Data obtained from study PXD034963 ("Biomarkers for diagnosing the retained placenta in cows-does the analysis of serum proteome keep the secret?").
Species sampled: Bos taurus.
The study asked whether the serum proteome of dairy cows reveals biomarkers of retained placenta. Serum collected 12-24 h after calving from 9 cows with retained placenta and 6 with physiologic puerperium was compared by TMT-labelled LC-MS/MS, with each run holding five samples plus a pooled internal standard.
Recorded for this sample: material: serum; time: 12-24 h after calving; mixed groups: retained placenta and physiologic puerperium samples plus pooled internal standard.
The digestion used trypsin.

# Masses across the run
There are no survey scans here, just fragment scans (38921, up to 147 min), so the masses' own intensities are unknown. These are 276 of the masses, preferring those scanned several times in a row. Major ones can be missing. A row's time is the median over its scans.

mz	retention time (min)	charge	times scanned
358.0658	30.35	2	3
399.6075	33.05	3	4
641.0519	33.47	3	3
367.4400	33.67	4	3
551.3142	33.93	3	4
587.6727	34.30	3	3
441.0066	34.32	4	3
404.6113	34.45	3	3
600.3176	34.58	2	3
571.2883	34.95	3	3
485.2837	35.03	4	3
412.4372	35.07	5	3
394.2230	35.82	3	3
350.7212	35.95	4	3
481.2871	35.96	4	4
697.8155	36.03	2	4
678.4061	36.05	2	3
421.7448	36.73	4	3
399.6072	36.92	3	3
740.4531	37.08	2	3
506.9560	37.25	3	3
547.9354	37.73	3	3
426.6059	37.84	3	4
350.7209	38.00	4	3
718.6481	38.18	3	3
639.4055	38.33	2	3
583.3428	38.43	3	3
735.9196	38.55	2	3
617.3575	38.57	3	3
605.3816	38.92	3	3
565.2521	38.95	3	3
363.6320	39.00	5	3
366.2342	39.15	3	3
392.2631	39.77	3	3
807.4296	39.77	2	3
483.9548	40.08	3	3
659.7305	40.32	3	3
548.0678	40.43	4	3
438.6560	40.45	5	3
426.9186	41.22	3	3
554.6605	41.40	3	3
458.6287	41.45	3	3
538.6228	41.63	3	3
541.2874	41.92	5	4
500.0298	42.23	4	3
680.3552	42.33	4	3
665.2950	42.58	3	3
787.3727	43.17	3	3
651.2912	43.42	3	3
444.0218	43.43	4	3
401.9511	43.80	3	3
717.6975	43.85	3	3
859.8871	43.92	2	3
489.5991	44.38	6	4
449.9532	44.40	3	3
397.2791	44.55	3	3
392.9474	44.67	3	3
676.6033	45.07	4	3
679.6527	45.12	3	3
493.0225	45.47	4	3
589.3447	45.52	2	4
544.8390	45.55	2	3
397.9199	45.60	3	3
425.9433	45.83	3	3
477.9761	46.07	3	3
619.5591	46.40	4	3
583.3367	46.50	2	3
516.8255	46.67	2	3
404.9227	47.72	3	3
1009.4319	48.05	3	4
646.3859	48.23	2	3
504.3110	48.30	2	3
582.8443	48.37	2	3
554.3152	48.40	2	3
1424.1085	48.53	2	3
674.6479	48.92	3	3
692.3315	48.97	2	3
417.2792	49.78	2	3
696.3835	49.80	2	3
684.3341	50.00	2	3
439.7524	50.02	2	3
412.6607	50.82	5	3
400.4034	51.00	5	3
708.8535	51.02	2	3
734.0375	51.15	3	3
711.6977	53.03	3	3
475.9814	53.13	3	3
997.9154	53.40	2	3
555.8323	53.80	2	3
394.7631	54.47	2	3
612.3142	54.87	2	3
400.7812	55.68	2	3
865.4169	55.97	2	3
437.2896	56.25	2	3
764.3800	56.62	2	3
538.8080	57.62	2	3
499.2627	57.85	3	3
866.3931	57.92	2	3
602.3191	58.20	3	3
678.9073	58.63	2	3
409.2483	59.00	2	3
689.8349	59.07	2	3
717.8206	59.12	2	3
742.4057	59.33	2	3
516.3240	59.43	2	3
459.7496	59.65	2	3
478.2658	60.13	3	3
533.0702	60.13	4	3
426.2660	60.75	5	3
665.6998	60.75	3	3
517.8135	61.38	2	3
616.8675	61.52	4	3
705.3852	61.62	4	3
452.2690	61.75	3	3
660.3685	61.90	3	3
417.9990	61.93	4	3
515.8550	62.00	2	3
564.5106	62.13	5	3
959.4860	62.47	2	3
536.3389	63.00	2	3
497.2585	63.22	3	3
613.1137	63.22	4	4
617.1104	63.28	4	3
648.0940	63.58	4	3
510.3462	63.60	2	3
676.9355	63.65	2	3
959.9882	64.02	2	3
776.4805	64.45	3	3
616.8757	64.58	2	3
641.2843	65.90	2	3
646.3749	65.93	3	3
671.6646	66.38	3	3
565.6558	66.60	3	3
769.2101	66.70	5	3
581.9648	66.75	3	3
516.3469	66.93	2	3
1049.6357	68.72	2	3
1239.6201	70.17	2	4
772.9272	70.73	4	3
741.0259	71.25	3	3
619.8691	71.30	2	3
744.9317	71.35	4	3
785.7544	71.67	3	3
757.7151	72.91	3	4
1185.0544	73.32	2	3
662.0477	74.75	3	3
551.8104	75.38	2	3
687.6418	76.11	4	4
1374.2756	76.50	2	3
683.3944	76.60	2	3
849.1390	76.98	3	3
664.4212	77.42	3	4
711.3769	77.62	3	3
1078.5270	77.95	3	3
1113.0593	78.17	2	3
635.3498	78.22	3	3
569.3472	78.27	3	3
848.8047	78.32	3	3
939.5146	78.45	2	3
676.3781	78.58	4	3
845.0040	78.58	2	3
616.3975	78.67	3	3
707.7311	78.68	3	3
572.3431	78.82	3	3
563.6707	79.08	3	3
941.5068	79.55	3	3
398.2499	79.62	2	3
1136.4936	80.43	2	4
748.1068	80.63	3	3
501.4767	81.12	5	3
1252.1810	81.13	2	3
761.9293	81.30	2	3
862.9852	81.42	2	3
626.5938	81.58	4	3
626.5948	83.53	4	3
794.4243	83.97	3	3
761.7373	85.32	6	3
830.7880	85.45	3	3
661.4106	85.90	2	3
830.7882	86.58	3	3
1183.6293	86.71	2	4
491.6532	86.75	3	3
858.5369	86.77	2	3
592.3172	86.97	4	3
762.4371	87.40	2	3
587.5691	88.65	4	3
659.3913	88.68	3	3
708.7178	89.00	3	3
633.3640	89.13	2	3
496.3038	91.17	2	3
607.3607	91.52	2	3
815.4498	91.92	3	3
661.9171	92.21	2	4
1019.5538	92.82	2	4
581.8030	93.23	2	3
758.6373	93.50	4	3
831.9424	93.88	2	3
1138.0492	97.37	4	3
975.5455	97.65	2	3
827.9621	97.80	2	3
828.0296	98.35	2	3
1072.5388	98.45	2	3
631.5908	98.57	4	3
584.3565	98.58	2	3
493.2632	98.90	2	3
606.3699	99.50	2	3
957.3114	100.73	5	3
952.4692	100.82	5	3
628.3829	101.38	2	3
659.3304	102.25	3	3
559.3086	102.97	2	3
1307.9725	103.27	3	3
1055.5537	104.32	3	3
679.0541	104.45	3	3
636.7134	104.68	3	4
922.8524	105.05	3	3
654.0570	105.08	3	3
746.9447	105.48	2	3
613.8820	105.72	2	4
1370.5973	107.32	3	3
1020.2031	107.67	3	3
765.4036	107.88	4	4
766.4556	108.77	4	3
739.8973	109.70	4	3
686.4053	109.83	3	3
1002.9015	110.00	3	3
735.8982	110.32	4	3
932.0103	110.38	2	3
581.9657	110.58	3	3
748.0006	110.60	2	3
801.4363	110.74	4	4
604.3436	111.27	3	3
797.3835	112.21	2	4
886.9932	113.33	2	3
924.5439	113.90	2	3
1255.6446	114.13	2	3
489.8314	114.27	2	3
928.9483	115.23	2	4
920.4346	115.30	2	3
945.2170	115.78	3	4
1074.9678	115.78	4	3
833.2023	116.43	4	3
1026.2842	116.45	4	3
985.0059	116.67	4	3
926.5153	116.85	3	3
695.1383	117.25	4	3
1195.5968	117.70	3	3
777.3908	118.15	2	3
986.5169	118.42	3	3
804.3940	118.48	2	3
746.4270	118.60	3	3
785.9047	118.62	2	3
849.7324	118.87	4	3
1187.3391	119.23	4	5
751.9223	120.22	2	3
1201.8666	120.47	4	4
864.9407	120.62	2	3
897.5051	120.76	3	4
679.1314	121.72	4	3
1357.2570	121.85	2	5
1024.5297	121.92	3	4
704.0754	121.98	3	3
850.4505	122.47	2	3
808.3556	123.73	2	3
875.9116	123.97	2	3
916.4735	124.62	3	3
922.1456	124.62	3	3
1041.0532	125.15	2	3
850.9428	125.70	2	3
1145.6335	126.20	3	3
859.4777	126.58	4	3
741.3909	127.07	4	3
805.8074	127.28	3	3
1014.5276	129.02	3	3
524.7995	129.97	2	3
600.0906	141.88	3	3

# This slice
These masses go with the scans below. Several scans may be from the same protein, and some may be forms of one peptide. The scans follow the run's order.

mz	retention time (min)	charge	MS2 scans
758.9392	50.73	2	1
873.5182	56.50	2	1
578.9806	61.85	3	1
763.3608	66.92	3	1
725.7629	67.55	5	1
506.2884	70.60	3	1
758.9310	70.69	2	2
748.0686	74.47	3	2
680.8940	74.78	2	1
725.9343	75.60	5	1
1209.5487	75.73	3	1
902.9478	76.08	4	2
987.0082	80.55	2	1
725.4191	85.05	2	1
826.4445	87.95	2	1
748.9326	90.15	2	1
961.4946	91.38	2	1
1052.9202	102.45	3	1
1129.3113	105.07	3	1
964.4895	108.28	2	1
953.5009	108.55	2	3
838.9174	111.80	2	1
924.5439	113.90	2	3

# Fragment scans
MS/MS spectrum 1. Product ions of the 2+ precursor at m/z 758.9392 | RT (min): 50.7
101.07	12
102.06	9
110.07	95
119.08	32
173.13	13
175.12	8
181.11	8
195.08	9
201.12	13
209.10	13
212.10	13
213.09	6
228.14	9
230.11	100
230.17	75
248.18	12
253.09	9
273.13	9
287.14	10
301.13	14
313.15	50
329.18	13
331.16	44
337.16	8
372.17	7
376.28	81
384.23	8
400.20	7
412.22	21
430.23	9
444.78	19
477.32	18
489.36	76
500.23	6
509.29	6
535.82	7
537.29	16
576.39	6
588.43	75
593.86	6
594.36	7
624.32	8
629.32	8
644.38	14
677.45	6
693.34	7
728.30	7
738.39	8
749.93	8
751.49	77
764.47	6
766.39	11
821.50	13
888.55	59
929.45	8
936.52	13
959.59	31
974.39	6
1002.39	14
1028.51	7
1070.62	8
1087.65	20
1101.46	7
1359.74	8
Putative IDs:
1) TQTVQAHYVLK[TMT6plex] [99%]
Protein: Alpha-2-macroglobulin (A2M, Q7SIH1)
Peaks accounted for: 376.28 [y(1)] | 489.36 [y(2)] | 588.43 [y(3)] | 751.49 [y(4)] | 888.55 [y(5)] | 444.78 [y(5)^2] | 959.59 [y(6)] | 1087.65 [y(7)] | 593.86 [y(8)^2] | 644.38 [y(9)^2] | 230.11 [b(2)] | 331.16 [b(3)] | 430.23 [b(4)] | 629.32 [b(6)] | 766.39 [b(7)] | 929.45 [b(8)] | 1028.51 [b(9)] | 1070.62 [y(7)-NH3] | 535.82 [y(7)-NH3^2] | 212.10 [b(2)-H2O] | 213.09 [b(2)-NH3] | 313.15 [b(3)-H2O] | 412.22 [b(4)-H2O] | 738.39 [a(7)] | 749.93 [prec-H2O^2] | 173.13 [int(TV-CO)] | 181.11 [int(AH-CO)] | 201.12 [int(TV)] | 209.10 [int(AH)] | 228.14 [int(VQ)] | 273.13 [int(HY-CO)] | 301.13 [int(HY)] | 329.18 [int(QTV)] | 337.16 [int(QAH)] | 372.17 [int(AHY)] | 500.23 [int(QAHY)] | 101.07 [immonium Q] | 110.07 [immonium H] | 230.17 [cleaved tag] | 594.36 [y(8)^2 M+1]

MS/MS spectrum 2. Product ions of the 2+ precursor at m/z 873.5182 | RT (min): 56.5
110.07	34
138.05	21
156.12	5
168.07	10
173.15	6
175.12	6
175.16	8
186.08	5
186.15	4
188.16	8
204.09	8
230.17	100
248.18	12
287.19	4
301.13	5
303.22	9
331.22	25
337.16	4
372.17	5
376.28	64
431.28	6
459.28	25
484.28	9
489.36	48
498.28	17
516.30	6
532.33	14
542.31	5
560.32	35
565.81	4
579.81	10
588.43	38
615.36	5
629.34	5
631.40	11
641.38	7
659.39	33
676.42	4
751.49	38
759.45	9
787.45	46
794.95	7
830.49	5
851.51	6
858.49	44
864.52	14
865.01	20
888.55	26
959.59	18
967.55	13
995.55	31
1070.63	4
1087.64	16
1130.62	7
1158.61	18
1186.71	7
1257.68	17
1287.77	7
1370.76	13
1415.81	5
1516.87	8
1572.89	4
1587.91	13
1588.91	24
Against scan 1, the neutral mass is about 229.16 Da heavier. The peaks in common include that scan's y(1), y(2), y(3), y(4), y(5), y(6) and y(7). Moved by the same mass: scan 1's b(2) to 459.28, b(3) to 560.32, b(4) to 659.39, b(6) to 858.49, b(7) to 995.55.
Putative IDs:
1) [TMT6plex]-TQTVQAHYVLK[TMT6plex] [99%]
Protein: Alpha-2-macroglobulin (A2M, Q7SIH1)
Peaks accounted for: 376.28 [y(1)] | 489.36 [y(2)] | 588.43 [y(3)] | 751.49 [y(4)] | 888.55 [y(5)] | 959.59 [y(6)] | 1087.64 [y(7)] | 1186.71 [y(8)] | 1287.77 [y(9)] | 1415.81 [y(10)] | 331.22 [b(1)] | 459.28 [b(2)] | 560.32 [b(3)] | 659.39 [b(4)] | 787.45 [b(5)] | 858.49 [b(6)] | 995.55 [b(7)] | 498.28 [b(7)^2] | 1158.61 [b(8)] | 579.81 [b(8)^2] | 1257.68 [b(9)] | 629.34 [b(9)^2] | 1370.76 [b(10)] | 542.31 [b(3)-H2O] | 641.38 [b(4)-H2O] | 303.22 [a(1)] | 431.28 [a(2)] | 532.33 [a(3)] | 631.40 [a(4)] | 759.45 [a(5)] | 830.49 [a(6)] | 967.55 [a(7)] | 1130.62 [a(8)] | 864.52 [prec-H2O^2] | 865.01 [prec-NH3^2] | 301.13 [int(HY)] | 337.16 [int(QAH)] | 372.17 [int(AHY)] | 110.07 [immonium H] | 230.17 [cleaved tag]

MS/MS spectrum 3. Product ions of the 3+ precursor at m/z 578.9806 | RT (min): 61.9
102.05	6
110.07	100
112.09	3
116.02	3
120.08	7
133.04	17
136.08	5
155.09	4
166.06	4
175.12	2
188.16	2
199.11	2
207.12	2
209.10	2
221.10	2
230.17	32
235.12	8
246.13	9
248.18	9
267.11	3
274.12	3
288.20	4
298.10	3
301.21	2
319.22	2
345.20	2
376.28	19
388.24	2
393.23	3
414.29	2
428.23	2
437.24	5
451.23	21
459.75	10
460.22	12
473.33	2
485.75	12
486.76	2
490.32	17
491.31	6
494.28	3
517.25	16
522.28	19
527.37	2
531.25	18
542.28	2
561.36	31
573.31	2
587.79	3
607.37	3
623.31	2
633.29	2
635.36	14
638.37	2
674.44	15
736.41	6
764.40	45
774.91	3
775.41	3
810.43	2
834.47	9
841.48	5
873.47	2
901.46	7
Putative IDs:
1) [TMT6plex]-YEIEHC[Carbamidomethyl]LANK[TMT6plex] [99%]
Protein: Alpha-2-macroglobulin (A2M, Q7SIH1)
Peaks accounted for: 376.28 [y(1)] | 490.32 [y(2)] | 561.36 [y(3)] | 674.44 [y(4)] | 834.47 [y(5)] | 393.23 [b(1)] | 522.28 [b(2)] | 635.36 [b(3)] | 764.40 [b(4)] | 901.46 [b(5)] | 451.23 [b(5)^2] | 531.25 [b(6)^2] | 587.79 [b(7)^2] | 623.31 [b(8)^2] | 494.28 [a(2)] | 607.37 [a(3)] | 736.41 [a(4)] | 873.47 [a(5)] | 573.31 [prec-NH3^3] | 246.13 [int(C[Carbamidomethyl]L-CO)] | 267.11 [int(EH)] | 274.12 [int(C[Carbamidomethyl]L)] | 298.10 [int(HC[Carbamidomethyl])] | 102.05 [immonium E] | 110.07 [immonium H] | 133.04 [immonium C(cam)] | 136.08 [immonium Y] | 230.17 [cleaved tag]

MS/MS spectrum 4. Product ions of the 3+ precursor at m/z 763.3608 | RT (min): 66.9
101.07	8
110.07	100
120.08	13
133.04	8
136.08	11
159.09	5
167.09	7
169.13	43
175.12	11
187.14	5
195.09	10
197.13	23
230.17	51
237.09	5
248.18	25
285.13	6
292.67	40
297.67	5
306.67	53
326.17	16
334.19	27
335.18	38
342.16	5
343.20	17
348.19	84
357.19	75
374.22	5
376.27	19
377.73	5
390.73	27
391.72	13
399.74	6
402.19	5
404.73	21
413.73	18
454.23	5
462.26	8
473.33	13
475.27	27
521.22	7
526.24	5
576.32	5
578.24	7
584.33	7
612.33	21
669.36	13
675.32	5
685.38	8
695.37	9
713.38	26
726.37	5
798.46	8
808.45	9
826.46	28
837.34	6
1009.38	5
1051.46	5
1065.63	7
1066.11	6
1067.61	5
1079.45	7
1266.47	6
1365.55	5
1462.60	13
Putative IDs:
1) [TMT6plex]-SGTHTLPVEQGDMQGHFSM [99%]
Protein: Alpha-2-macroglobulin (A2M, Q7SIH1)
Peaks accounted for: 237.09 [y(2)] | 521.22 [y(4)] | 578.24 [y(5)] | 837.34 [y(7)] | 1009.38 [y(9)] | 1266.47 [y(11)] | 1365.55 [y(12)] | 1462.60 [y(13)] | 374.22 [b(2)] | 475.27 [b(3)] | 612.33 [b(4)] | 306.67 [b(4)^2] | 713.38 [b(5)] | 357.19 [b(5)^2] | 826.46 [b(6)] | 413.73 [b(6)^2] | 462.26 [b(7)^2] | 576.32 [b(9)^2] | 726.37 [b(12)^2] | 297.67 [b(4)-H2O^2] | 695.37 [b(5)-H2O] | 348.19 [b(5)-H2O^2] | 808.45 [b(6)-H2O] | 404.73 [b(6)-H2O^2] | 584.33 [a(4)] | 685.38 [a(5)] | 798.46 [a(6)] | 167.09 [int(GH-CO)] | 169.13 [int(PV-CO)] | 195.09 [int(GH)] | 197.13 [int(PV)] | 285.13 [int(HF)] | 326.17 [int(PVE)] | 342.16 [int(GHF)] | 454.23 [int(PVEQ)] | 101.07 [immonium Q] | 110.07 [immonium H] | 120.08 [immonium F] | 230.17 [cleaved tag]

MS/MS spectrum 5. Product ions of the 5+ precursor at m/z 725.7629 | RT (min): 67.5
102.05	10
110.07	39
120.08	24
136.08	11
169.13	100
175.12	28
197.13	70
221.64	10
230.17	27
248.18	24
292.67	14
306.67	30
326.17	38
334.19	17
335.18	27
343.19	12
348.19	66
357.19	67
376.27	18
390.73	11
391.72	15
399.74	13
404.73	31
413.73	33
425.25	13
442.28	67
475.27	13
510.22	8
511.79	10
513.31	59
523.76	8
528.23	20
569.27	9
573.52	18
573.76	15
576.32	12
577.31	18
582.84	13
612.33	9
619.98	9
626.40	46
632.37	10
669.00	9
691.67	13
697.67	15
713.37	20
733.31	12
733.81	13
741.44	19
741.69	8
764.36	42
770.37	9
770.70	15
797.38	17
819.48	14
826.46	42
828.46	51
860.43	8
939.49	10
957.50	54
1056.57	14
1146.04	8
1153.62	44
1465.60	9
Putative IDs:
1) [TMT6plex]-SGTHTLPVEQGDM[Oxidation]QGHFSMSVPVESDIAPVAR [45%]
2) [TMT6plex]-SGTHTLPVEQGDMQGHFSM[Oxidation]SVPVESDIAPVAR [45%]
The doubt is over which residue is modified.
Protein: Alpha-2-macroglobulin (A2M, Q7SIH1)
Peaks accounted for, assuming the first: 175.12 [y(1)] | 442.28 [y(4)] | 221.64 [y(4)^2] | 513.31 [y(5)] | 626.40 [y(6)] | 828.46 [y(8)] | 957.50 [y(9)] | 1056.57 [y(10)] | 1153.62 [y(11)] | 577.31 [y(11)^2] | 475.27 [b(3)] | 612.33 [b(4)] | 306.67 [b(4)^2] | 713.37 [b(5)] | 357.19 [b(5)^2] | 826.46 [b(6)] | 413.73 [b(6)^2] | 511.79 [b(8)^2] | 576.32 [b(9)^2] | 425.25 [y(4)-NH3] | 939.49 [y(9)-H2O] | 348.19 [b(5)-H2O^2] | 404.73 [b(6)-H2O^2] | 169.13 [int(PV-CO)] | 197.13 [int(PV)] | 326.17 [int(PVE)] | 528.23 [int(PVESD)] | 102.05 [immonium E] | 110.07 [immonium H] | 120.08 [immonium F] | 230.17 [cleaved tag]

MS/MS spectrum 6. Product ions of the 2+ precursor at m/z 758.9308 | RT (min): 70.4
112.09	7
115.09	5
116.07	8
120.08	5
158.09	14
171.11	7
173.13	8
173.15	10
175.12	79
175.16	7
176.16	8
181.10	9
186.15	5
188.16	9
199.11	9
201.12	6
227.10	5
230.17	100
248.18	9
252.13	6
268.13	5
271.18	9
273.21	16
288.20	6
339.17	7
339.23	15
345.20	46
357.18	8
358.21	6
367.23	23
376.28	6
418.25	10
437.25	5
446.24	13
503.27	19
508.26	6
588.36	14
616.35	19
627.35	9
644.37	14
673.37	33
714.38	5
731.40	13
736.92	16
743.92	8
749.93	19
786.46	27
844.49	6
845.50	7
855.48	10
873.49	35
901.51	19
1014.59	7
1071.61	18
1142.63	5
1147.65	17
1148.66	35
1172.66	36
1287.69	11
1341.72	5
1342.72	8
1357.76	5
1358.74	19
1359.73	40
Putative IDs:
1) [TMT6plex]-DTGLGLSPTASLR [99%]
Protein: Alpha-2-macroglobulin (A2M, Q7SIH1)
Peaks accounted for: 175.12 [y(1)] | 288.20 [y(2)] | 644.37 [y(6)] | 731.40 [y(7)] | 844.49 [y(8)] | 901.51 [y(9)] | 1014.59 [y(10)] | 1071.61 [y(11)] | 1172.66 [y(12)] | 345.20 [b(1)] | 446.24 [b(2)] | 503.27 [b(3)] | 616.35 [b(4)] | 673.37 [b(5)] | 786.46 [b(6)] | 873.49 [b(7)] | 1142.63 [b(10)] | 158.09 [y(1)-NH3] | 271.18 [y(2)-NH3] | 358.21 [y(3)-NH3] | 627.35 [y(6)-NH3] | 714.38 [y(7)-NH3] | 855.48 [b(7)-H2O] | 418.25 [a(2)] | 588.36 [a(4)] | 845.50 [a(7)] | 749.93 [prec-H2O^2] | 171.11 [int(GL)] | 173.13 [int(LS-CO)] | 181.10 [int(PT-H2O)] | 199.11 [int(PT)] | 201.12 [int(LS)] | 357.18 [int(SPTA)] | 112.09 [immonium R-NH3] | 230.17 [cleaved tag]

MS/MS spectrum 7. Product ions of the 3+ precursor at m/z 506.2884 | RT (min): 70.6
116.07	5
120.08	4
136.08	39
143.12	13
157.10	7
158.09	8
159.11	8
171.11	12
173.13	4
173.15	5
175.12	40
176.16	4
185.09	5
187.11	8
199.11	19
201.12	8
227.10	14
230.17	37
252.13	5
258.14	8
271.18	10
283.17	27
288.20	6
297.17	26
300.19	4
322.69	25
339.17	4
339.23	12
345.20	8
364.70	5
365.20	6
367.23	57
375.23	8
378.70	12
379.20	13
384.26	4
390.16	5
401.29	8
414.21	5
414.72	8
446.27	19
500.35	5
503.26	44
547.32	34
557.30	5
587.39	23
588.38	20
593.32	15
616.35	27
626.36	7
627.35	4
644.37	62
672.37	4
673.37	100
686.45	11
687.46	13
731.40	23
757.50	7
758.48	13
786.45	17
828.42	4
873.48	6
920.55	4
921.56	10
The same neutral mass as scan 6, at another charge and at about the same time. The peaks in common include scan 6's b(4), b(5), b(6), b(7), y(1), y(2), y(6) and y(7).
Putative IDs:
1) [TMT6plex]-DTGLGLSPTASLR [99%]
Protein: Alpha-2-macroglobulin (A2M, Q7SIH1)
Peaks accounted for: 175.12 [y(1)] | 288.20 [y(2)] | 375.23 [y(3)] | 446.27 [y(4)] | 547.32 [y(5)] | 644.37 [y(6)] | 322.69 [y(6)^2] | 731.40 [y(7)] | 345.20 [b(1)] | 503.26 [b(3)] | 616.35 [b(4)] | 673.37 [b(5)] | 786.45 [b(6)] | 873.48 [b(7)] | 158.09 [y(1)-NH3] | 271.18 [y(2)-NH3] | 626.36 [y(6)-H2O] | 627.35 [y(6)-NH3] | 143.12 [int(GL-CO)] | 157.10 [int(SP-CO)] | 171.11 [int(GL)] | 173.13 [int(LS-CO)] | 185.09 [int(SP)] | 199.11 [int(PT)] | 201.12 [int(LS)] | 258.14 [int(GLS)] | 230.17 [cleaved tag]
Likely also present: [TMT6plex]-HPEYAVSVLLR, 3+, precursor 504.96. Ions: 401.29 [y(3)] | 500.35 [y(4)] | 587.39 [y(5)] | 593.32 [b(3)] | 686.45 [y(6)] | 920.55 [y(8)]

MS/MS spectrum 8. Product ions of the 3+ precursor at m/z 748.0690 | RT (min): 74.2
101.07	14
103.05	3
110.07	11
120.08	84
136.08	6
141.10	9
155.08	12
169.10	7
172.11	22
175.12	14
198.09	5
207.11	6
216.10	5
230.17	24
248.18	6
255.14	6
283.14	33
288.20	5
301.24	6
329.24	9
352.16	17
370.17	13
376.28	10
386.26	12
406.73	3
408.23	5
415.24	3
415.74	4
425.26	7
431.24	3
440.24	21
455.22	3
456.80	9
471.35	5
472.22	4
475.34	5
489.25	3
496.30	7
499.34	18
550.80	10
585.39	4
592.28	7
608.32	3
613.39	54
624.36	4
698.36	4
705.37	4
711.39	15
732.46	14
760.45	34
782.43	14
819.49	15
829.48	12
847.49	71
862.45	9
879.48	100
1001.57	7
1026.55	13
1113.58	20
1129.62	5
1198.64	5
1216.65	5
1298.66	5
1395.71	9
Putative IDs:
1) [TMT6plex]-VGLNFSPGQSFPASQAHLR [99%]
Protein: Alpha-2-macroglobulin (A2M, Q7SIH1)
Peaks accounted for: 175.12 [y(1)] | 288.20 [y(2)] | 425.26 [y(3)] | 496.30 [y(4)] | 624.36 [y(5)] | 711.39 [y(6)] | 782.43 [y(7)] | 879.48 [y(8)] | 440.24 [y(8)^2] | 1026.55 [y(9)] | 1113.58 [y(10)] | 1298.66 [y(12)] | 1395.71 [y(13)] | 698.36 [y(13)^2] | 329.24 [b(1)] | 386.26 [b(2)] | 499.34 [b(3)] | 613.39 [b(4)] | 760.45 [b(5)] | 847.49 [b(6)] | 1001.57 [b(8)] | 1129.62 [b(9)] | 1216.65 [b(10)] | 408.23 [y(3)-NH3] | 862.45 [y(8)-NH3] | 431.24 [y(8)-H2O^2] | 829.48 [b(6)-H2O] | 1198.64 [b(10)-H2O] | 301.24 [a(1)] | 471.35 [a(3)] | 585.39 [a(4)] | 732.46 [a(5)] | 819.49 [a(6)] | 141.10 [int(PA-CO)] | 155.08 [int(PG)] | 169.10 [int(PA)] | 198.09 [int(QS-H2O)] | 216.10 [int(QS)] | 283.14 [int(PGQ)] | 370.17 [int(SPGQ)] | 455.22 [int(PASQA)] | 592.28 [int(PASQAH)] | 101.07 [immonium Q] | 110.07 [immonium H] | 120.08 [immonium F] | 230.17 [cleaved tag]

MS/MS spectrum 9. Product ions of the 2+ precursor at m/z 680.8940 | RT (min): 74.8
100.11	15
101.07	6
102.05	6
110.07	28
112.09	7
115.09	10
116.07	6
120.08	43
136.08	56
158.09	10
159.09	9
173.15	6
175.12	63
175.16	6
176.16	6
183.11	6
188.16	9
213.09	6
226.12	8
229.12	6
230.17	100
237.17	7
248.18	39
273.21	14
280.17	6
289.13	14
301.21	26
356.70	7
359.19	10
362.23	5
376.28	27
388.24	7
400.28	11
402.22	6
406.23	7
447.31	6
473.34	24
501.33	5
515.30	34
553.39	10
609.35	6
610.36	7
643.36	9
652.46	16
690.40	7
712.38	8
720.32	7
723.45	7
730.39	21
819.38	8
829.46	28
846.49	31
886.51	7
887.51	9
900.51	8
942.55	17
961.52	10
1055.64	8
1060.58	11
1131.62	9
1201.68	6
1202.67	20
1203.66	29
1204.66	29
Putative IDs:
1) [TMT6plex]-AVDQSVLLMR [99%]
Protein: Alpha-2-macroglobulin (A2M, Q7SIH1)
Peaks accounted for: 175.12 [y(1)] | 846.49 [y(7)] | 961.52 [y(8)] | 1060.58 [y(9)] | 301.21 [b(1)] | 400.28 [b(2)] | 515.30 [b(3)] | 643.36 [b(4)] | 730.39 [b(5)] | 829.46 [b(6)] | 942.55 [b(7)] | 1055.64 [b(8)] | 158.09 [y(1)-NH3] | 289.13 [y(2)-NH3] | 402.22 [y(3)-NH3] | 712.38 [b(5)-H2O] | 273.21 [a(1)] | 101.07 [immonium Q] | 112.09 [immonium R-NH3] | 230.17 [cleaved tag]

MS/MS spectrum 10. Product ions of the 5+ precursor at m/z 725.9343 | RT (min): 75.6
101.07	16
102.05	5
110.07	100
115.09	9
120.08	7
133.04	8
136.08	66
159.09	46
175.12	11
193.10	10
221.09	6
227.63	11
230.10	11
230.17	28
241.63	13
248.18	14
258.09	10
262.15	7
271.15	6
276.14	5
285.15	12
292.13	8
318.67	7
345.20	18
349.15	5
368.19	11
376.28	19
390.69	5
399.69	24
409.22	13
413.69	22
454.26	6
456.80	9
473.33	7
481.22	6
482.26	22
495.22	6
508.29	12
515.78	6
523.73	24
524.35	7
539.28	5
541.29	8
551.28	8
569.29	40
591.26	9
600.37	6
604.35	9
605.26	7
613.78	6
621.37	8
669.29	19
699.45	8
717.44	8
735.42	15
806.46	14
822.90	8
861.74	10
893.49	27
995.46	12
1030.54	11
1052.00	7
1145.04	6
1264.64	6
Putative IDs:
1) [TMT6plex]-DHSPC[Carbamidomethyl]YGYQWLSEEHQDAYHSANLVFSR [99%]
Protein: Alpha-2-macroglobulin (A2M, Q7SIH1)
Peaks accounted for: 175.12 [y(1)] | 262.15 [y(2)] | 409.22 [y(3)] | 508.29 [y(4)] | 621.37 [y(5)] | 735.42 [y(6)] | 806.46 [y(7)] | 893.49 [y(8)] | 1030.54 [y(9)] | 515.78 [y(9)^2] | 1264.64 [y(11)] | 822.90 [y(14)^2] | 995.46 [y(17)^2] | 1052.00 [y(18)^2] | 1145.04 [y(19)^2] | 345.20 [b(1)] | 482.26 [b(2)] | 241.63 [b(2)^2] | 569.29 [b(3)] | 285.15 [b(3)^2] | 413.69 [b(5)^2] | 495.22 [b(6)^2] | 523.73 [b(7)^2] | 605.26 [b(8)^2] | 669.29 [b(9)^2] | 604.35 [y(5)-NH3] | 551.28 [b(3)-H2O] | 276.14 [b(3)-H2O^2] | 454.26 [a(2)] | 541.29 [a(3)] | 193.10 [int(YG-CO)] | 221.09 [int(YG)] | 230.10 [int(PC[Carbamidomethyl]-CO)] | 258.09 [int(PC[Carbamidomethyl])] | 292.13 [int(YQ)] | 349.15 [int(GYQ)] | 101.07 [immonium Q] | 102.05 [immonium E] | 110.07 [immonium H] | 120.08 [immonium F] | 133.04 [immonium C(cam)] | 136.08 [immonium Y] | 159.09 [immonium W] | 230.17 [cleaved tag]

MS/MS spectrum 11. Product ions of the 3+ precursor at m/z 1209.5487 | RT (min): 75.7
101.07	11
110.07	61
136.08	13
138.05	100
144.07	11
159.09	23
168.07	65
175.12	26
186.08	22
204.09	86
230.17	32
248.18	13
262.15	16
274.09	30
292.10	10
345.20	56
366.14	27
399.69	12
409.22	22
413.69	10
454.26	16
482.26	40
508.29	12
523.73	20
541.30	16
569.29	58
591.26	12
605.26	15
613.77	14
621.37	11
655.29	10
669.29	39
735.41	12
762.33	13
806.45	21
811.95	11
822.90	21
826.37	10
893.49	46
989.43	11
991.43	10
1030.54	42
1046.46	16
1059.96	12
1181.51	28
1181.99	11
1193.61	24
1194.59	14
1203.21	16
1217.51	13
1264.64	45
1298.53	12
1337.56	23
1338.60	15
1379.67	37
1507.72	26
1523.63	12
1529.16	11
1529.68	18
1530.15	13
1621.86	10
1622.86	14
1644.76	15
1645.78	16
Putative IDs:
1) [TMT6plex]-DHSPC[Carbamidomethyl]YGYQWLSEEHQDAYHSANLVFSR selected as M+1 [98%]
Protein: Alpha-2-macroglobulin (A2M, Q7SIH1)
Peaks accounted for: 175.12 [y(1)] | 262.15 [y(2)] | 409.22 [y(3)] | 508.29 [y(4)] | 621.37 [y(5)] | 735.41 [y(6)] | 806.45 [y(7)] | 893.49 [y(8)] | 1030.54 [y(9)] | 1193.61 [y(10)] | 1264.64 [y(11)] | 1379.67 [y(12)] | 1507.72 [y(13)] | 1644.76 [y(14)] | 822.90 [y(14)^2] | 1529.16 [y(25)^2] | 345.20 [b(1)] | 482.26 [b(2)] | 569.29 [b(3)] | 826.37 [b(5)] | 413.69 [b(5)^2] | 989.43 [b(6)] | 1046.46 [b(7)] | 523.73 [b(7)^2] | 605.26 [b(8)^2] | 1337.56 [b(9)] | 669.29 [b(9)^2] | 1523.63 [b(10)] | 762.33 [b(10)^2] | 991.43 [b(14)^2] | 1059.96 [b(15)^2] | 1181.51 [b(17)^2] | 1298.53 [b(19)^2] | 454.26 [a(2)] | 541.30 [a(3)] | 1203.21 [prec-H2O^3] | 101.07 [immonium Q] | 110.07 [immonium H] | 136.08 [immonium Y] | 159.09 [immonium W] | 230.17 [cleaved tag]

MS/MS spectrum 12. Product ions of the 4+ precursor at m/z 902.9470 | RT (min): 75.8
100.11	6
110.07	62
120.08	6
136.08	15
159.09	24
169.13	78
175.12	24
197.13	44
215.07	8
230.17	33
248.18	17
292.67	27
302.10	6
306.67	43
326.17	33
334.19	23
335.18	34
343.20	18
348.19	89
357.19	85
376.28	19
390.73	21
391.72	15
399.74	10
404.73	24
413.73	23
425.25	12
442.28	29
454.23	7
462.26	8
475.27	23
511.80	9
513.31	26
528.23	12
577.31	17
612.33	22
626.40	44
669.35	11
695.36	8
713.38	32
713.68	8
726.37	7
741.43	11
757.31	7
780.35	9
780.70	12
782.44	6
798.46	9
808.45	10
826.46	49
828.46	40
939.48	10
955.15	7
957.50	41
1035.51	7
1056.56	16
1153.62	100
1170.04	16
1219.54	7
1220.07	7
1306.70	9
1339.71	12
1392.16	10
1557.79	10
Against scan 4, the neutral mass is about 1320.70 Da heavier. Shared peaks include scan 4's b(4), b(4)^2, b(5), b(5)^2, b(6), b(6)^2, b(7)^2 and b(12)^2. Moved by the same mass: scan 4's y(2) to 1557.79 (y(15) here).
Putative IDs:
1) [TMT6plex]-SGTHTLPVEQGDMQGHFSMSVPVESDIAPVAR [99%]
Protein: Alpha-2-macroglobulin (A2M, Q7SIH1)
Peaks accounted for: 175.12 [y(1)] | 442.28 [y(4)] | 513.31 [y(5)] | 626.40 [y(6)] | 741.43 [y(7)] | 828.46 [y(8)] | 957.50 [y(9)] | 1056.56 [y(10)] | 1153.62 [y(11)] | 577.31 [y(11)^2] | 1339.71 [y(13)] | 1557.79 [y(15)] | 1392.16 [y(26)^2] | 475.27 [b(3)] | 612.33 [b(4)] | 306.67 [b(4)^2] | 713.38 [b(5)] | 357.19 [b(5)^2] | 826.46 [b(6)] | 413.73 [b(6)^2] | 462.26 [b(7)^2] | 511.80 [b(8)^2] | 726.37 [b(12)^2] | 713.68 [b(18)^3] | 425.25 [y(4)-NH3] | 695.36 [b(5)-H2O] | 348.19 [b(5)-H2O^2] | 808.45 [b(6)-H2O] | 404.73 [b(6)-H2O^2] | 1170.04 [b(20)-H2O^2] | 1220.07 [b(21)-NH3^2] | 798.46 [a(6)] | 169.13 [int(PV-CO)] | 197.13 [int(PV)] | 326.17 [int(PVE)] | 528.23 [int(PVESD)] | 110.07 [immonium H] | 120.08 [immonium F] | 230.17 [cleaved tag]

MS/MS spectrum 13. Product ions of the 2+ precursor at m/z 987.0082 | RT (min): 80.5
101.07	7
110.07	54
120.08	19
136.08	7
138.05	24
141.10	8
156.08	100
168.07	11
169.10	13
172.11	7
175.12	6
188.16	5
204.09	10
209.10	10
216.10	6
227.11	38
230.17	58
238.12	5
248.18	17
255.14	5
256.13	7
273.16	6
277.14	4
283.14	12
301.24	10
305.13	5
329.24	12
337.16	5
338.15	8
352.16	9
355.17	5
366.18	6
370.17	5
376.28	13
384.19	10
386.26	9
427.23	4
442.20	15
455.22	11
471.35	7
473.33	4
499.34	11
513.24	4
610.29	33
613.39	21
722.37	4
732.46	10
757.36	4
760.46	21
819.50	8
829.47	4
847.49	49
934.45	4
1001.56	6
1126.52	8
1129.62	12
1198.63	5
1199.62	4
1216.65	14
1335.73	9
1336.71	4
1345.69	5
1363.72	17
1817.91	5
Against scan 8, the neutral mass is about 269.18 Da lighter. The peaks in common include scan 8's b(2), b(3), b(4), b(5), b(6), b(8), b(9) and b(10). Shifted by that mass: scan 8's y(3) to 156.08 (y(1) here), y(4) to 227.11 (y(2) here), y(5) to 355.17 (y(3) here), y(6) to 442.20 (y(4) here), y(7) to 513.24 (y(5) here).
Putative IDs:
1) [TMT6plex]-VGLNFSPGQSFPASQAH [99%]
Protein: Alpha-2-macroglobulin (A2M, Q7SIH1)
Peaks accounted for: 156.08 [y(1)] | 227.11 [y(2)] | 355.17 [y(3)] | 442.20 [y(4)] | 513.24 [y(5)] | 610.29 [y(6)] | 757.36 [y(7)] | 1126.52 [y(11)] | 329.24 [b(1)] | 386.26 [b(2)] | 499.34 [b(3)] | 613.39 [b(4)] | 760.46 [b(5)] | 847.49 [b(6)] | 1001.56 [b(8)] | 1129.62 [b(9)] | 1216.65 [b(10)] | 1363.72 [b(11)] | 209.10 [y(2)-H2O] | 337.16 [y(3)-H2O] | 338.15 [y(3)-NH3] | 829.47 [b(6)-H2O] | 1198.63 [b(10)-H2O] | 1199.62 [b(10)-NH3] | 301.24 [a(1)] | 471.35 [a(3)] | 732.46 [a(5)] | 819.50 [a(6)] | 1335.73 [a(11)] | 141.10 [int(PA-CO)] | 169.10 [int(PA)] | 216.10 [int(QS)] | 238.12 [int(PAS-H2O)] | 256.13 [int(PAS)] | 283.14 [int(PGQ)] | 370.17 [int(SPGQ)] | 384.19 [int(PASQ)] | 455.22 [int(PASQA)] | 101.07 [immonium Q] | 110.07 [immonium H] | 120.08 [immonium F] | 230.17 [cleaved tag]

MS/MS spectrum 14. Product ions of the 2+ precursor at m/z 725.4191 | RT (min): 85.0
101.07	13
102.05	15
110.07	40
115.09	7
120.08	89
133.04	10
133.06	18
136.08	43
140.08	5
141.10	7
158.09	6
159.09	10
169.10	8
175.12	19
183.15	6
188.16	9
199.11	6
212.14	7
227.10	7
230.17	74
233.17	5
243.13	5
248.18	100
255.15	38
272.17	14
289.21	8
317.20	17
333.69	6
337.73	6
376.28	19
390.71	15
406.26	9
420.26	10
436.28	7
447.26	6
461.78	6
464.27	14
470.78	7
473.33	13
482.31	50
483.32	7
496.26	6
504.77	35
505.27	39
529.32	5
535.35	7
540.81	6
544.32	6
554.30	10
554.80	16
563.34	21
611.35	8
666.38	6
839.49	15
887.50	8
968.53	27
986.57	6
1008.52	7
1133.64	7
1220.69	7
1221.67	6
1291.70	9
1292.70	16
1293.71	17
Putative IDs:
1) [TMT6plex]-SFVYLEPLPR [99%]
Protein: Alpha-2-macroglobulin (A2M, Q7SIH1)
Peaks accounted for: 175.12 [y(1)] | 272.17 [y(2)] | 482.31 [y(4)] | 611.35 [y(5)] | 887.50 [y(7)] | 986.57 [y(8)] | 1133.64 [y(9)] | 317.20 [b(1)] | 464.27 [b(2)] | 563.34 [b(3)] | 839.49 [b(5)] | 968.53 [b(6)] | 158.09 [y(1)-NH3] | 255.15 [y(2)-NH3] | 289.21 [a(1)] | 436.28 [a(2)] | 535.35 [a(3)] | 102.05 [immonium E] | 120.08 [immonium F] | 136.08 [immonium Y] | 230.17 [cleaved tag]

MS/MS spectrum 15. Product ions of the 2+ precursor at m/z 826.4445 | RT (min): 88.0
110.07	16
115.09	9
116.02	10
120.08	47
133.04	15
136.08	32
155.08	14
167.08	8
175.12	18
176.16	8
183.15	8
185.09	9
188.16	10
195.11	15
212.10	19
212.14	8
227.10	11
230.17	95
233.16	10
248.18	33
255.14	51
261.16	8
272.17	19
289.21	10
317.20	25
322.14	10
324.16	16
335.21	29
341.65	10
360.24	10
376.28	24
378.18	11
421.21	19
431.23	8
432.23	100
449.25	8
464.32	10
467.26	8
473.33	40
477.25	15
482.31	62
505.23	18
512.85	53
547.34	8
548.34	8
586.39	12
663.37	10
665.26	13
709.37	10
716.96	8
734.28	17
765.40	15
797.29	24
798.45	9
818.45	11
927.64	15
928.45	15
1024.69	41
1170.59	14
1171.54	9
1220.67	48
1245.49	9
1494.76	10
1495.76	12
Compared with scan 14, this peptide measures about 202.05 Da heavier. The peaks in common include scan 14's b(1), y(1), y(2) and y(4). Moved by the same mass: scan 14's b(3) to 765.40 (b(5) here), b(6) to 1170.59 (b(8) here).
Putative IDs:
1) [TMT6plex]-SN[Deamidated]SFVYLEPLPR [99%]
Protein: Alpha-2-macroglobulin (A2M, Q7SIH1)
Peaks accounted for: 175.12 [y(1)] | 272.17 [y(2)] | 482.31 [y(4)] | 1220.67 [y(10)] | 317.20 [b(1)] | 432.23 [b(2)] | 765.40 [b(5)] | 928.45 [b(6)] | 1170.59 [b(8)] | 255.14 [y(2)-NH3] | 289.21 [a(1)] | 120.08 [immonium F] | 136.08 [immonium Y] | 230.17 [cleaved tag]

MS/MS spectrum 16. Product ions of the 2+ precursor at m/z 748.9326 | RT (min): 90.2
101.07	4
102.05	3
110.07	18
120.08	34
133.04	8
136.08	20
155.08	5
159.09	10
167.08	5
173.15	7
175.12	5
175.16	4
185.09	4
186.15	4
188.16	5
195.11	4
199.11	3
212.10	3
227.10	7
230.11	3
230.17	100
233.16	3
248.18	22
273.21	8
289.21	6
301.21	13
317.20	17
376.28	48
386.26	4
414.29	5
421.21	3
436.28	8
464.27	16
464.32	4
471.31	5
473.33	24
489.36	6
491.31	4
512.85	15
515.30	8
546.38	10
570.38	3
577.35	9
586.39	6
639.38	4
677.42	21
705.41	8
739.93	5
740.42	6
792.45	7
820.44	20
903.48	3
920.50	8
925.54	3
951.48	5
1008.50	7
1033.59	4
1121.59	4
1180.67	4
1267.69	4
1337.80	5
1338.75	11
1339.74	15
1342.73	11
Putative IDs:
1) [TMT6plex]-SFLQDMGLK[TMT6plex] [99%]
Protein: Alpha-2-macroglobulin (A2M, Q7SIH1)
Peaks accounted for: 376.28 [y(1)] | 489.36 [y(2)] | 546.38 [y(3)] | 677.42 [y(4)] | 792.45 [y(5)] | 920.50 [y(6)] | 1033.59 [y(7)] | 1180.67 [y(8)] | 317.20 [b(1)] | 464.27 [b(2)] | 577.35 [b(3)] | 705.41 [b(4)] | 820.44 [b(5)] | 951.48 [b(6)] | 1008.50 [b(7)] | 1121.59 [b(8)] | 903.48 [y(6)-NH3] | 289.21 [a(1)] | 436.28 [a(2)] | 739.93 [prec-H2O^2] | 740.42 [prec-NH3^2] | 101.07 [immonium Q] | 120.08 [immonium F] | 230.17 [cleaved tag]

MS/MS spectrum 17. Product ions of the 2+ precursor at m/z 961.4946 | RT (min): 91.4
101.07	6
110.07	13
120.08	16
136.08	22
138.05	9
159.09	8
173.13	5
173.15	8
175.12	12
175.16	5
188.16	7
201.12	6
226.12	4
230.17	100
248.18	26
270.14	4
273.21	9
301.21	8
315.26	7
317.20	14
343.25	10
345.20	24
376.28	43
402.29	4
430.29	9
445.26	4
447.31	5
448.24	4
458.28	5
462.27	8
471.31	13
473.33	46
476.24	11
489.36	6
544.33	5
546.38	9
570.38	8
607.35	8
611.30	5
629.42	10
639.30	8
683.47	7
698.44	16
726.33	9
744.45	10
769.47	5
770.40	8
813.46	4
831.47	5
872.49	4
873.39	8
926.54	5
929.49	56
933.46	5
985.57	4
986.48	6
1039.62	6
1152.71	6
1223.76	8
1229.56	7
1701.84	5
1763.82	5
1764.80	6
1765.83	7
Against scan 16, this peptide measures about 425.12 Da heavier. Recurring here: that scan's y(1), y(2) and y(3).
Putative IDs:
1) [TMT6plex]-DMYSFLQDM[Oxidation]GLK[TMT6plex] [99%]
Protein: Alpha-2-macroglobulin (A2M, Q7SIH1)
Peaks accounted for: 376.28 [y(1)] | 489.36 [y(2)] | 546.38 [y(3)] | 345.20 [b(1)] | 476.24 [b(2)] | 639.30 [b(3)] | 726.33 [b(4)] | 873.39 [b(5)] | 986.48 [b(6)] | 1229.56 [b(8)] | 629.42 [y(4)-CH4SO] | 317.20 [a(1)] | 448.24 [a(2)] | 611.30 [a(3)] | 929.49 [prec-CH4SO^2] | 101.07 [immonium Q] | 120.08 [immonium F] | 136.08 [immonium Y] | 230.17 [cleaved tag]
Likely also present: [TMT6plex]-LQVLGEGLLAPQPK[TMT6plex], 2+, precursor 961.10. Ions: 471.31 [b(2)] | 473.33 [y(2)] | 570.38 [b(3)] | 698.44 [y(4)] | 769.47 [y(5)] | 1039.62 [b(8)] | 1152.71 [b(9)]

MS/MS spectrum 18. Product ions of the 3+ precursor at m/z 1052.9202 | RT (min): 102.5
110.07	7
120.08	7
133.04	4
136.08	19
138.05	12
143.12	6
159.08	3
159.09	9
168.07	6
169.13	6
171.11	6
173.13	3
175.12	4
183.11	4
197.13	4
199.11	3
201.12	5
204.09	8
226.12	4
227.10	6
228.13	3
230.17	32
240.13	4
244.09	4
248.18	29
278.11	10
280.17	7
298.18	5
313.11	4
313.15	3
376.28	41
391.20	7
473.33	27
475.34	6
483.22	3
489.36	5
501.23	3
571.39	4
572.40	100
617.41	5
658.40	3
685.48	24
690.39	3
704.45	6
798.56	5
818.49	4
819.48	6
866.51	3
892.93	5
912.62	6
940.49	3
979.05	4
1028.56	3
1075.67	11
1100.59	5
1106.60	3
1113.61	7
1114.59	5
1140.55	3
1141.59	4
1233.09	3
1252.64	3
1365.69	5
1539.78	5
Putative IDs:
1) AVDQSVLLMRPEAELSAATVYNLLPVK[TMT6plex] [90%]
Protein: Alpha-2-macroglobulin (A2M, Q7SIH1)
Peaks accounted for: 376.28 [y(1)] | 475.34 [y(2)] | 572.40 [y(3)] | 685.48 [y(4)] | 798.56 [y(5)] | 912.62 [y(6)] | 1075.67 [y(7)] | 171.11 [b(2)] | 501.23 [b(5)] | 1113.61 [b(10)] | 1539.78 [b(14)] | 483.22 [b(5)-H2O] | 940.49 [b(9)-NH3] | 143.12 [a(2)] | 159.08 [int(SA)] | 169.13 [int(PV-CO)] | 173.13 [int(LS-CO)] | 183.11 [int(LS-H2O)] | 197.13 [int(PV)] | 199.11 [int(PE-CO)] | 201.12 [int(LS)] | 227.10 [int(PE)] | 228.13 [int(NL)] | 244.09 [int(DQ)] | 278.11 [int(YN)] | 391.20 [int(YNL)] | 136.08 [immonium Y] | 230.17 [cleaved tag]

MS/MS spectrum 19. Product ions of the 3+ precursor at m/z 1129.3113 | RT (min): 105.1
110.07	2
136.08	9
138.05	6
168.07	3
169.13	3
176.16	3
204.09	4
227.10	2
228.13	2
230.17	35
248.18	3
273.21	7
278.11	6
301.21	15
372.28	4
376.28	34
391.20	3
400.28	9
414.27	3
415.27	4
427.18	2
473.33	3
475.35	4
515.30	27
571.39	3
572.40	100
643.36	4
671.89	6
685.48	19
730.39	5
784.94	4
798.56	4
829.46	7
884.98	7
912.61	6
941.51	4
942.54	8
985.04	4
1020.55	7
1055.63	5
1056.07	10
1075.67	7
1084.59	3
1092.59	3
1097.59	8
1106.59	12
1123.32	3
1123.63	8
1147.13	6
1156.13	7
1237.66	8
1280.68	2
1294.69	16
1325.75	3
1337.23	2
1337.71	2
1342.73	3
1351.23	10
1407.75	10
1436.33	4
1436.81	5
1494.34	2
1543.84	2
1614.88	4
Against scan 18, this peptide measures about 229.17 Da heavier. The peaks in common include scan 18's y(1), y(2), y(3), y(4), y(5), y(6) and y(7). Shifted by that mass: scan 18's b(2) to 400.28, b(5) to 730.39.
Putative IDs:
1) [TMT6plex]-AVDQSVLLMRPEAELSAATVYNLLPVK[TMT6plex] [99%]
Protein: Alpha-2-macroglobulin (A2M, Q7SIH1)
Peaks accounted for: 376.28 [y(1)] | 475.35 [y(2)] | 572.40 [y(3)] | 685.48 [y(4)] | 798.56 [y(5)] | 912.61 [y(6)] | 1075.67 [y(7)] | 1436.33 [y(24)^2] | 301.21 [b(1)] | 400.28 [b(2)] | 515.30 [b(3)] | 643.36 [b(4)] | 730.39 [b(5)] | 829.46 [b(6)] | 942.54 [b(7)] | 1055.63 [b(8)] | 671.89 [b(10)^2] | 784.94 [b(12)^2] | 884.98 [b(14)^2] | 941.51 [b(15)^2] | 985.04 [b(16)^2] | 1020.55 [b(17)^2] | 1056.07 [b(18)^2] | 1106.59 [b(19)^2] | 1156.13 [b(20)^2] | 1237.66 [b(21)^2] | 1294.69 [b(22)^2] | 1351.23 [b(23)^2] | 1407.75 [b(24)^2] | 1325.75 [b(10)-NH3] | 1097.59 [b(19)-H2O^2] | 1147.13 [b(20)-H2O^2] | 1342.73 [b(23)-NH3^2] | 273.21 [a(1)] | 372.28 [a(2)] | 1123.32 [prec-H2O^3] | 1123.63 [prec-NH3^3] | 227.10 [int(PE)] | 228.13 [int(NL)] | 278.11 [int(YN)] | 391.20 [int(YNL)] | 427.18 [int(PEAE)] | 136.08 [immonium Y] | 230.17 [cleaved tag]

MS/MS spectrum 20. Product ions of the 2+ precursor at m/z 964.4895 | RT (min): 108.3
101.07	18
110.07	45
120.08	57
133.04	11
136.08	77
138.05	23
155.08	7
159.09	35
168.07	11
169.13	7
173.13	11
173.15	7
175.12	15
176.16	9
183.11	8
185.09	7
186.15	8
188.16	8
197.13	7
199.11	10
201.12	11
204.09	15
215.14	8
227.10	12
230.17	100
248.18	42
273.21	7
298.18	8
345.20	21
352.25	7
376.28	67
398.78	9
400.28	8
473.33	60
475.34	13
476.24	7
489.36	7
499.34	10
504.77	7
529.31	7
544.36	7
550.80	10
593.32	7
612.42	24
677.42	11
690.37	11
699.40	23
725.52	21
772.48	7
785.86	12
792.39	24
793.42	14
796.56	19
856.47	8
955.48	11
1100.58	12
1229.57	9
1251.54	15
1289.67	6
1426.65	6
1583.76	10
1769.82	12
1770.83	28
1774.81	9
Against scan 17, this peptide measures about 5.99 Da heavier. Recurring here: that scan's b(1), b(2), y(1) and y(2).
Putative IDs:
1) [TMT6plex]-DMYSFLQDMGLK[TMT6plex] with a sodium ion in place of a proton (+21.982 Da) (unlocalised) [90%]
Protein: Alpha-2-macroglobulin (A2M, Q7SIH1)
Peaks accounted for: 376.28 [y(1)] | 489.36 [y(2)] | 677.42 [y(4)] | 1289.67 [y(9)] | 1583.76 [y(11)] | 792.39 [y(11)^2] | 345.20 [b(1)] | 476.24 [b(2)] | 1251.54 [b(8)] | 593.32 [y(8)-NH3^2] | 955.48 [prec-H2O^2] | 101.07 [immonium Q] | 120.08 [immonium F] | 136.08 [immonium Y] | 230.17 [cleaved tag]

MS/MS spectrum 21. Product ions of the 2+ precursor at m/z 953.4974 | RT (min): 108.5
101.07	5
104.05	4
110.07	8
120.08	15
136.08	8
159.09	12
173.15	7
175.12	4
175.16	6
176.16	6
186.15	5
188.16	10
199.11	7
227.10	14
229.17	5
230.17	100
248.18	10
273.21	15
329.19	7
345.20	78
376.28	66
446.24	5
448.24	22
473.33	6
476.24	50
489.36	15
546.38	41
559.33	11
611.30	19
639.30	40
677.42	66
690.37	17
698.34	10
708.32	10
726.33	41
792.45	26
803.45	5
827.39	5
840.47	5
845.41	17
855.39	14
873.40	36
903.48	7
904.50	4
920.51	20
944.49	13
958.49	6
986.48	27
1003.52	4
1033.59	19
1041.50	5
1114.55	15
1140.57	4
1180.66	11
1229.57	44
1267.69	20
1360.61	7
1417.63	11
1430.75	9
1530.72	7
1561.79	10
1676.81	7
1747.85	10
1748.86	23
Compared with scan 17, the neutral mass is about 15.99 Da lighter. Shared peaks include that scan's b(3), b(4), b(5), b(6), b(8), y(1), y(2) and y(3).
Putative IDs:
1) [TMT6plex]-DMYSFLQDMGLK[TMT6plex] [99%]
Protein: Alpha-2-macroglobulin (A2M, Q7SIH1)
Peaks accounted for: 376.28 [y(1)] | 489.36 [y(2)] | 546.38 [y(3)] | 677.42 [y(4)] | 792.45 [y(5)] | 920.51 [y(6)] | 1033.59 [y(7)] | 1180.66 [y(8)] | 1267.69 [y(9)] | 1430.75 [y(10)] | 1561.79 [y(11)] | 345.20 [b(1)] | 476.24 [b(2)] | 639.30 [b(3)] | 726.33 [b(4)] | 873.40 [b(5)] | 986.48 [b(6)] | 1114.55 [b(7)] | 1229.57 [b(8)] | 1360.61 [b(9)] | 1417.63 [b(10)] | 1530.72 [b(11)] | 903.48 [y(6)-NH3] | 708.32 [b(4)-H2O] | 855.39 [b(5)-H2O] | 448.24 [a(2)] | 611.30 [a(3)] | 698.34 [a(4)] | 845.41 [a(5)] | 958.49 [a(6)] | 944.49 [prec-H2O^2] | 101.07 [immonium Q] | 104.05 [immonium M] | 120.08 [immonium F] | 136.08 [immonium Y] | 230.17 [cleaved tag]

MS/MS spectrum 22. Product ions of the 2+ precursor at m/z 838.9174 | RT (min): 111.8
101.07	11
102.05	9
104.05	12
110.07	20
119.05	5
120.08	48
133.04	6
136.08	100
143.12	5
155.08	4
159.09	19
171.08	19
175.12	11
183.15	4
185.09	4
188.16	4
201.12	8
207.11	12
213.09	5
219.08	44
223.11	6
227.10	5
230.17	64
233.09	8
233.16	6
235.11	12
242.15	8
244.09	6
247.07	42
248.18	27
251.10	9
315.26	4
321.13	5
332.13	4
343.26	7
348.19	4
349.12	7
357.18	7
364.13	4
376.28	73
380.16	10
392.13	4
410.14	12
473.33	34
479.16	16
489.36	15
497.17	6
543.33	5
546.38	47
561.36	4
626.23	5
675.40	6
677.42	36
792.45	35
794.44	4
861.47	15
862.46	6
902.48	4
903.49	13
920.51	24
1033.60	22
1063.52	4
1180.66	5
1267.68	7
Compared with scan 21, the neutral mass is about 229.16 Da lighter. The peaks in common include that scan's y(1), y(2), y(3), y(4), y(5), y(6), y(7) and y(8). Moved by the same mass: that scan's b(2) to 247.07, b(3) to 410.14, b(4) to 497.17.
Putative IDs:
1) DMYSFLQDMGLK[TMT6plex] [99%]
Protein: Alpha-2-macroglobulin (A2M, Q7SIH1)
Peaks accounted for: 376.28 [y(1)] | 489.36 [y(2)] | 546.38 [y(3)] | 677.42 [y(4)] | 792.45 [y(5)] | 920.51 [y(6)] | 1033.60 [y(7)] | 1180.66 [y(8)] | 247.07 [b(2)] | 410.14 [b(3)] | 497.17 [b(4)] | 903.49 [y(6)-NH3] | 392.13 [b(3)-H2O] | 479.16 [b(4)-H2O] | 626.23 [b(5)-H2O] | 219.08 [a(2)] | 207.11 [int(SF-CO)] | 223.11 [int(YS-CO)] | 233.09 [int(YS-H2O)] | 235.11 [int(SF)] | 242.15 [int(LQ)] | 244.09 [int(QD)] | 251.10 [int(YS)] | 348.19 [int(SFL)] | 357.18 [int(LQD)] | 101.07 [immonium Q] | 104.05 [immonium M] | 120.08 [immonium F] | 136.08 [immonium Y] | 230.17 [cleaved tag]

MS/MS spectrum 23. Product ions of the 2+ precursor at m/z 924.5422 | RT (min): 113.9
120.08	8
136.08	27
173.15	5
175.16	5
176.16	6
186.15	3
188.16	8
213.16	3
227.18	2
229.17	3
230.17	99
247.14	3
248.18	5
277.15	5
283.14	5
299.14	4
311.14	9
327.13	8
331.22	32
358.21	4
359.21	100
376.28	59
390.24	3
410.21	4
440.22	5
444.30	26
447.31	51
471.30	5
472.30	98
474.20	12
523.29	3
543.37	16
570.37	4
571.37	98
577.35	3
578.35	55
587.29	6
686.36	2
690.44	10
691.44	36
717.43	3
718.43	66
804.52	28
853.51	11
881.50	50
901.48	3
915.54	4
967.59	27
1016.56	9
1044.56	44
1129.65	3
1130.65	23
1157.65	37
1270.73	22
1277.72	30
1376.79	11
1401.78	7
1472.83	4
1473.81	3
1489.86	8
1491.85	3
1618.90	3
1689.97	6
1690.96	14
Putative IDs:
1) [TMT6plex]-ELVFYYLIMAK[TMT6plex] [99%]
Protein: Alpha-2-macroglobulin (A2M, Q7SIH1)
Peaks accounted for: 376.28 [y(1)] | 447.31 [y(2)] | 578.35 [y(3)] | 691.44 [y(4)] | 804.52 [y(5)] | 967.59 [y(6)] | 1130.65 [y(7)] | 1277.72 [y(8)] | 1376.79 [y(9)] | 1489.86 [y(10)] | 359.21 [b(1)] | 472.30 [b(2)] | 571.37 [b(3)] | 718.43 [b(4)] | 881.50 [b(5)] | 1044.56 [b(6)] | 1157.65 [b(7)] | 1270.73 [b(8)] | 1401.78 [b(9)] | 331.22 [a(1)] | 444.30 [a(2)] | 543.37 [a(3)] | 690.44 [a(4)] | 853.51 [a(5)] | 1016.56 [a(6)] | 1129.65 [a(7)] | 915.54 [prec-H2O^2] | 213.16 [int(LV)] | 227.18 [int(LI)] | 247.14 [int(VF)] | 277.15 [int(YL)] | 283.14 [int(FY-CO)] | 299.14 [int(YY-CO)] | 311.14 [int(FY)] | 327.13 [int(YY)] | 390.24 [int(YLI)] | 410.21 [int(VFY)] | 440.22 [int(YYL)] | 474.20 [int(FYY)] | 523.29 [int(LVFY)] | 587.29 [int(FYYL)] | 120.08 [immonium F] | 136.08 [immonium Y] | 230.17 [cleaved tag]

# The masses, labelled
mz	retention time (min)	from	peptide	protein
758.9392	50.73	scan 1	TQTVQAHYVLK[TMT6plex]	A2M
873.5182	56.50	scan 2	[TMT6plex]-TQTVQAHYVLK[TMT6plex]	A2M
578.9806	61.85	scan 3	[TMT6plex]-YEIEHC[Carbamidomethyl]LANK[TMT6plex]	A2M
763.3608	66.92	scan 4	[TMT6plex]-SGTHTLPVEQGDMQGHFSM	A2M
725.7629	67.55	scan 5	[TMT6plex]-SGTHTLPVEQGDM[Oxidation]QGHFSMSVPVESDIAPVAR (site uncertain)	A2M
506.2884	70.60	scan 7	[TMT6plex]-DTGLGLSPTASLR	A2M
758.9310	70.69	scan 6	[TMT6plex]-DTGLGLSPTASLR	A2M
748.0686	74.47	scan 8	[TMT6plex]-VGLNFSPGQSFPASQAHLR	A2M
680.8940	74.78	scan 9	[TMT6plex]-AVDQSVLLMR	A2M
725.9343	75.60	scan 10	[TMT6plex]-DHSPC[Carbamidomethyl]YGYQWLSEEHQDAYHSANLVFSR	A2M
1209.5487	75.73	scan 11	[TMT6plex]-DHSPC[Carbamidomethyl]YGYQWLSEEHQDAYHSANLVFSR selected as M+1	A2M
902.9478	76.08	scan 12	[TMT6plex]-SGTHTLPVEQGDMQGHFSMSVPVESDIAPVAR	A2M
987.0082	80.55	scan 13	[TMT6plex]-VGLNFSPGQSFPASQAH	A2M
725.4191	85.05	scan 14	[TMT6plex]-SFVYLEPLPR	A2M
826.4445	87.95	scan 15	[TMT6plex]-SN[Deamidated]SFVYLEPLPR	A2M
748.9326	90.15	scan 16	[TMT6plex]-SFLQDMGLK[TMT6plex]	A2M
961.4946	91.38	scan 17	[TMT6plex]-DMYSFLQDM[Oxidation]GLK[TMT6plex]	A2M
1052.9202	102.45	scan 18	AVDQSVLLMRPEAELSAATVYNLLPVK[TMT6plex]	A2M
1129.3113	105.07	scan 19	[TMT6plex]-AVDQSVLLMRPEAELSAATVYNLLPVK[TMT6plex]	A2M
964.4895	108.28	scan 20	[TMT6plex]-DMYSFLQDMGLK[TMT6plex] + a sodium ion in place of a proton (+21.982 Da) (site open)	A2M
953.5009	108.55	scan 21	[TMT6plex]-DMYSFLQDMGLK[TMT6plex]	A2M
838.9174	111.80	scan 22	DMYSFLQDMGLK[TMT6plex]	A2M
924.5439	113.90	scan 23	[TMT6plex]-ELVFYYLIMAK[TMT6plex]	A2M

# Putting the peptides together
- Scans 1, 2, 3, 4, 5, 6, 7, 8, 9, 10, 11, 12, 13, 14, 15, 16, 17, 18, 19, 20, 21, 22 and 23: 15 peptides of Alpha-2-macroglobulin (A2M, Q7SIH1). These scans cover residues 427-466, 473-483, 492-502, 508-539, 558-586, 599-625, 667-678 and 777-789 of its 1510 residues.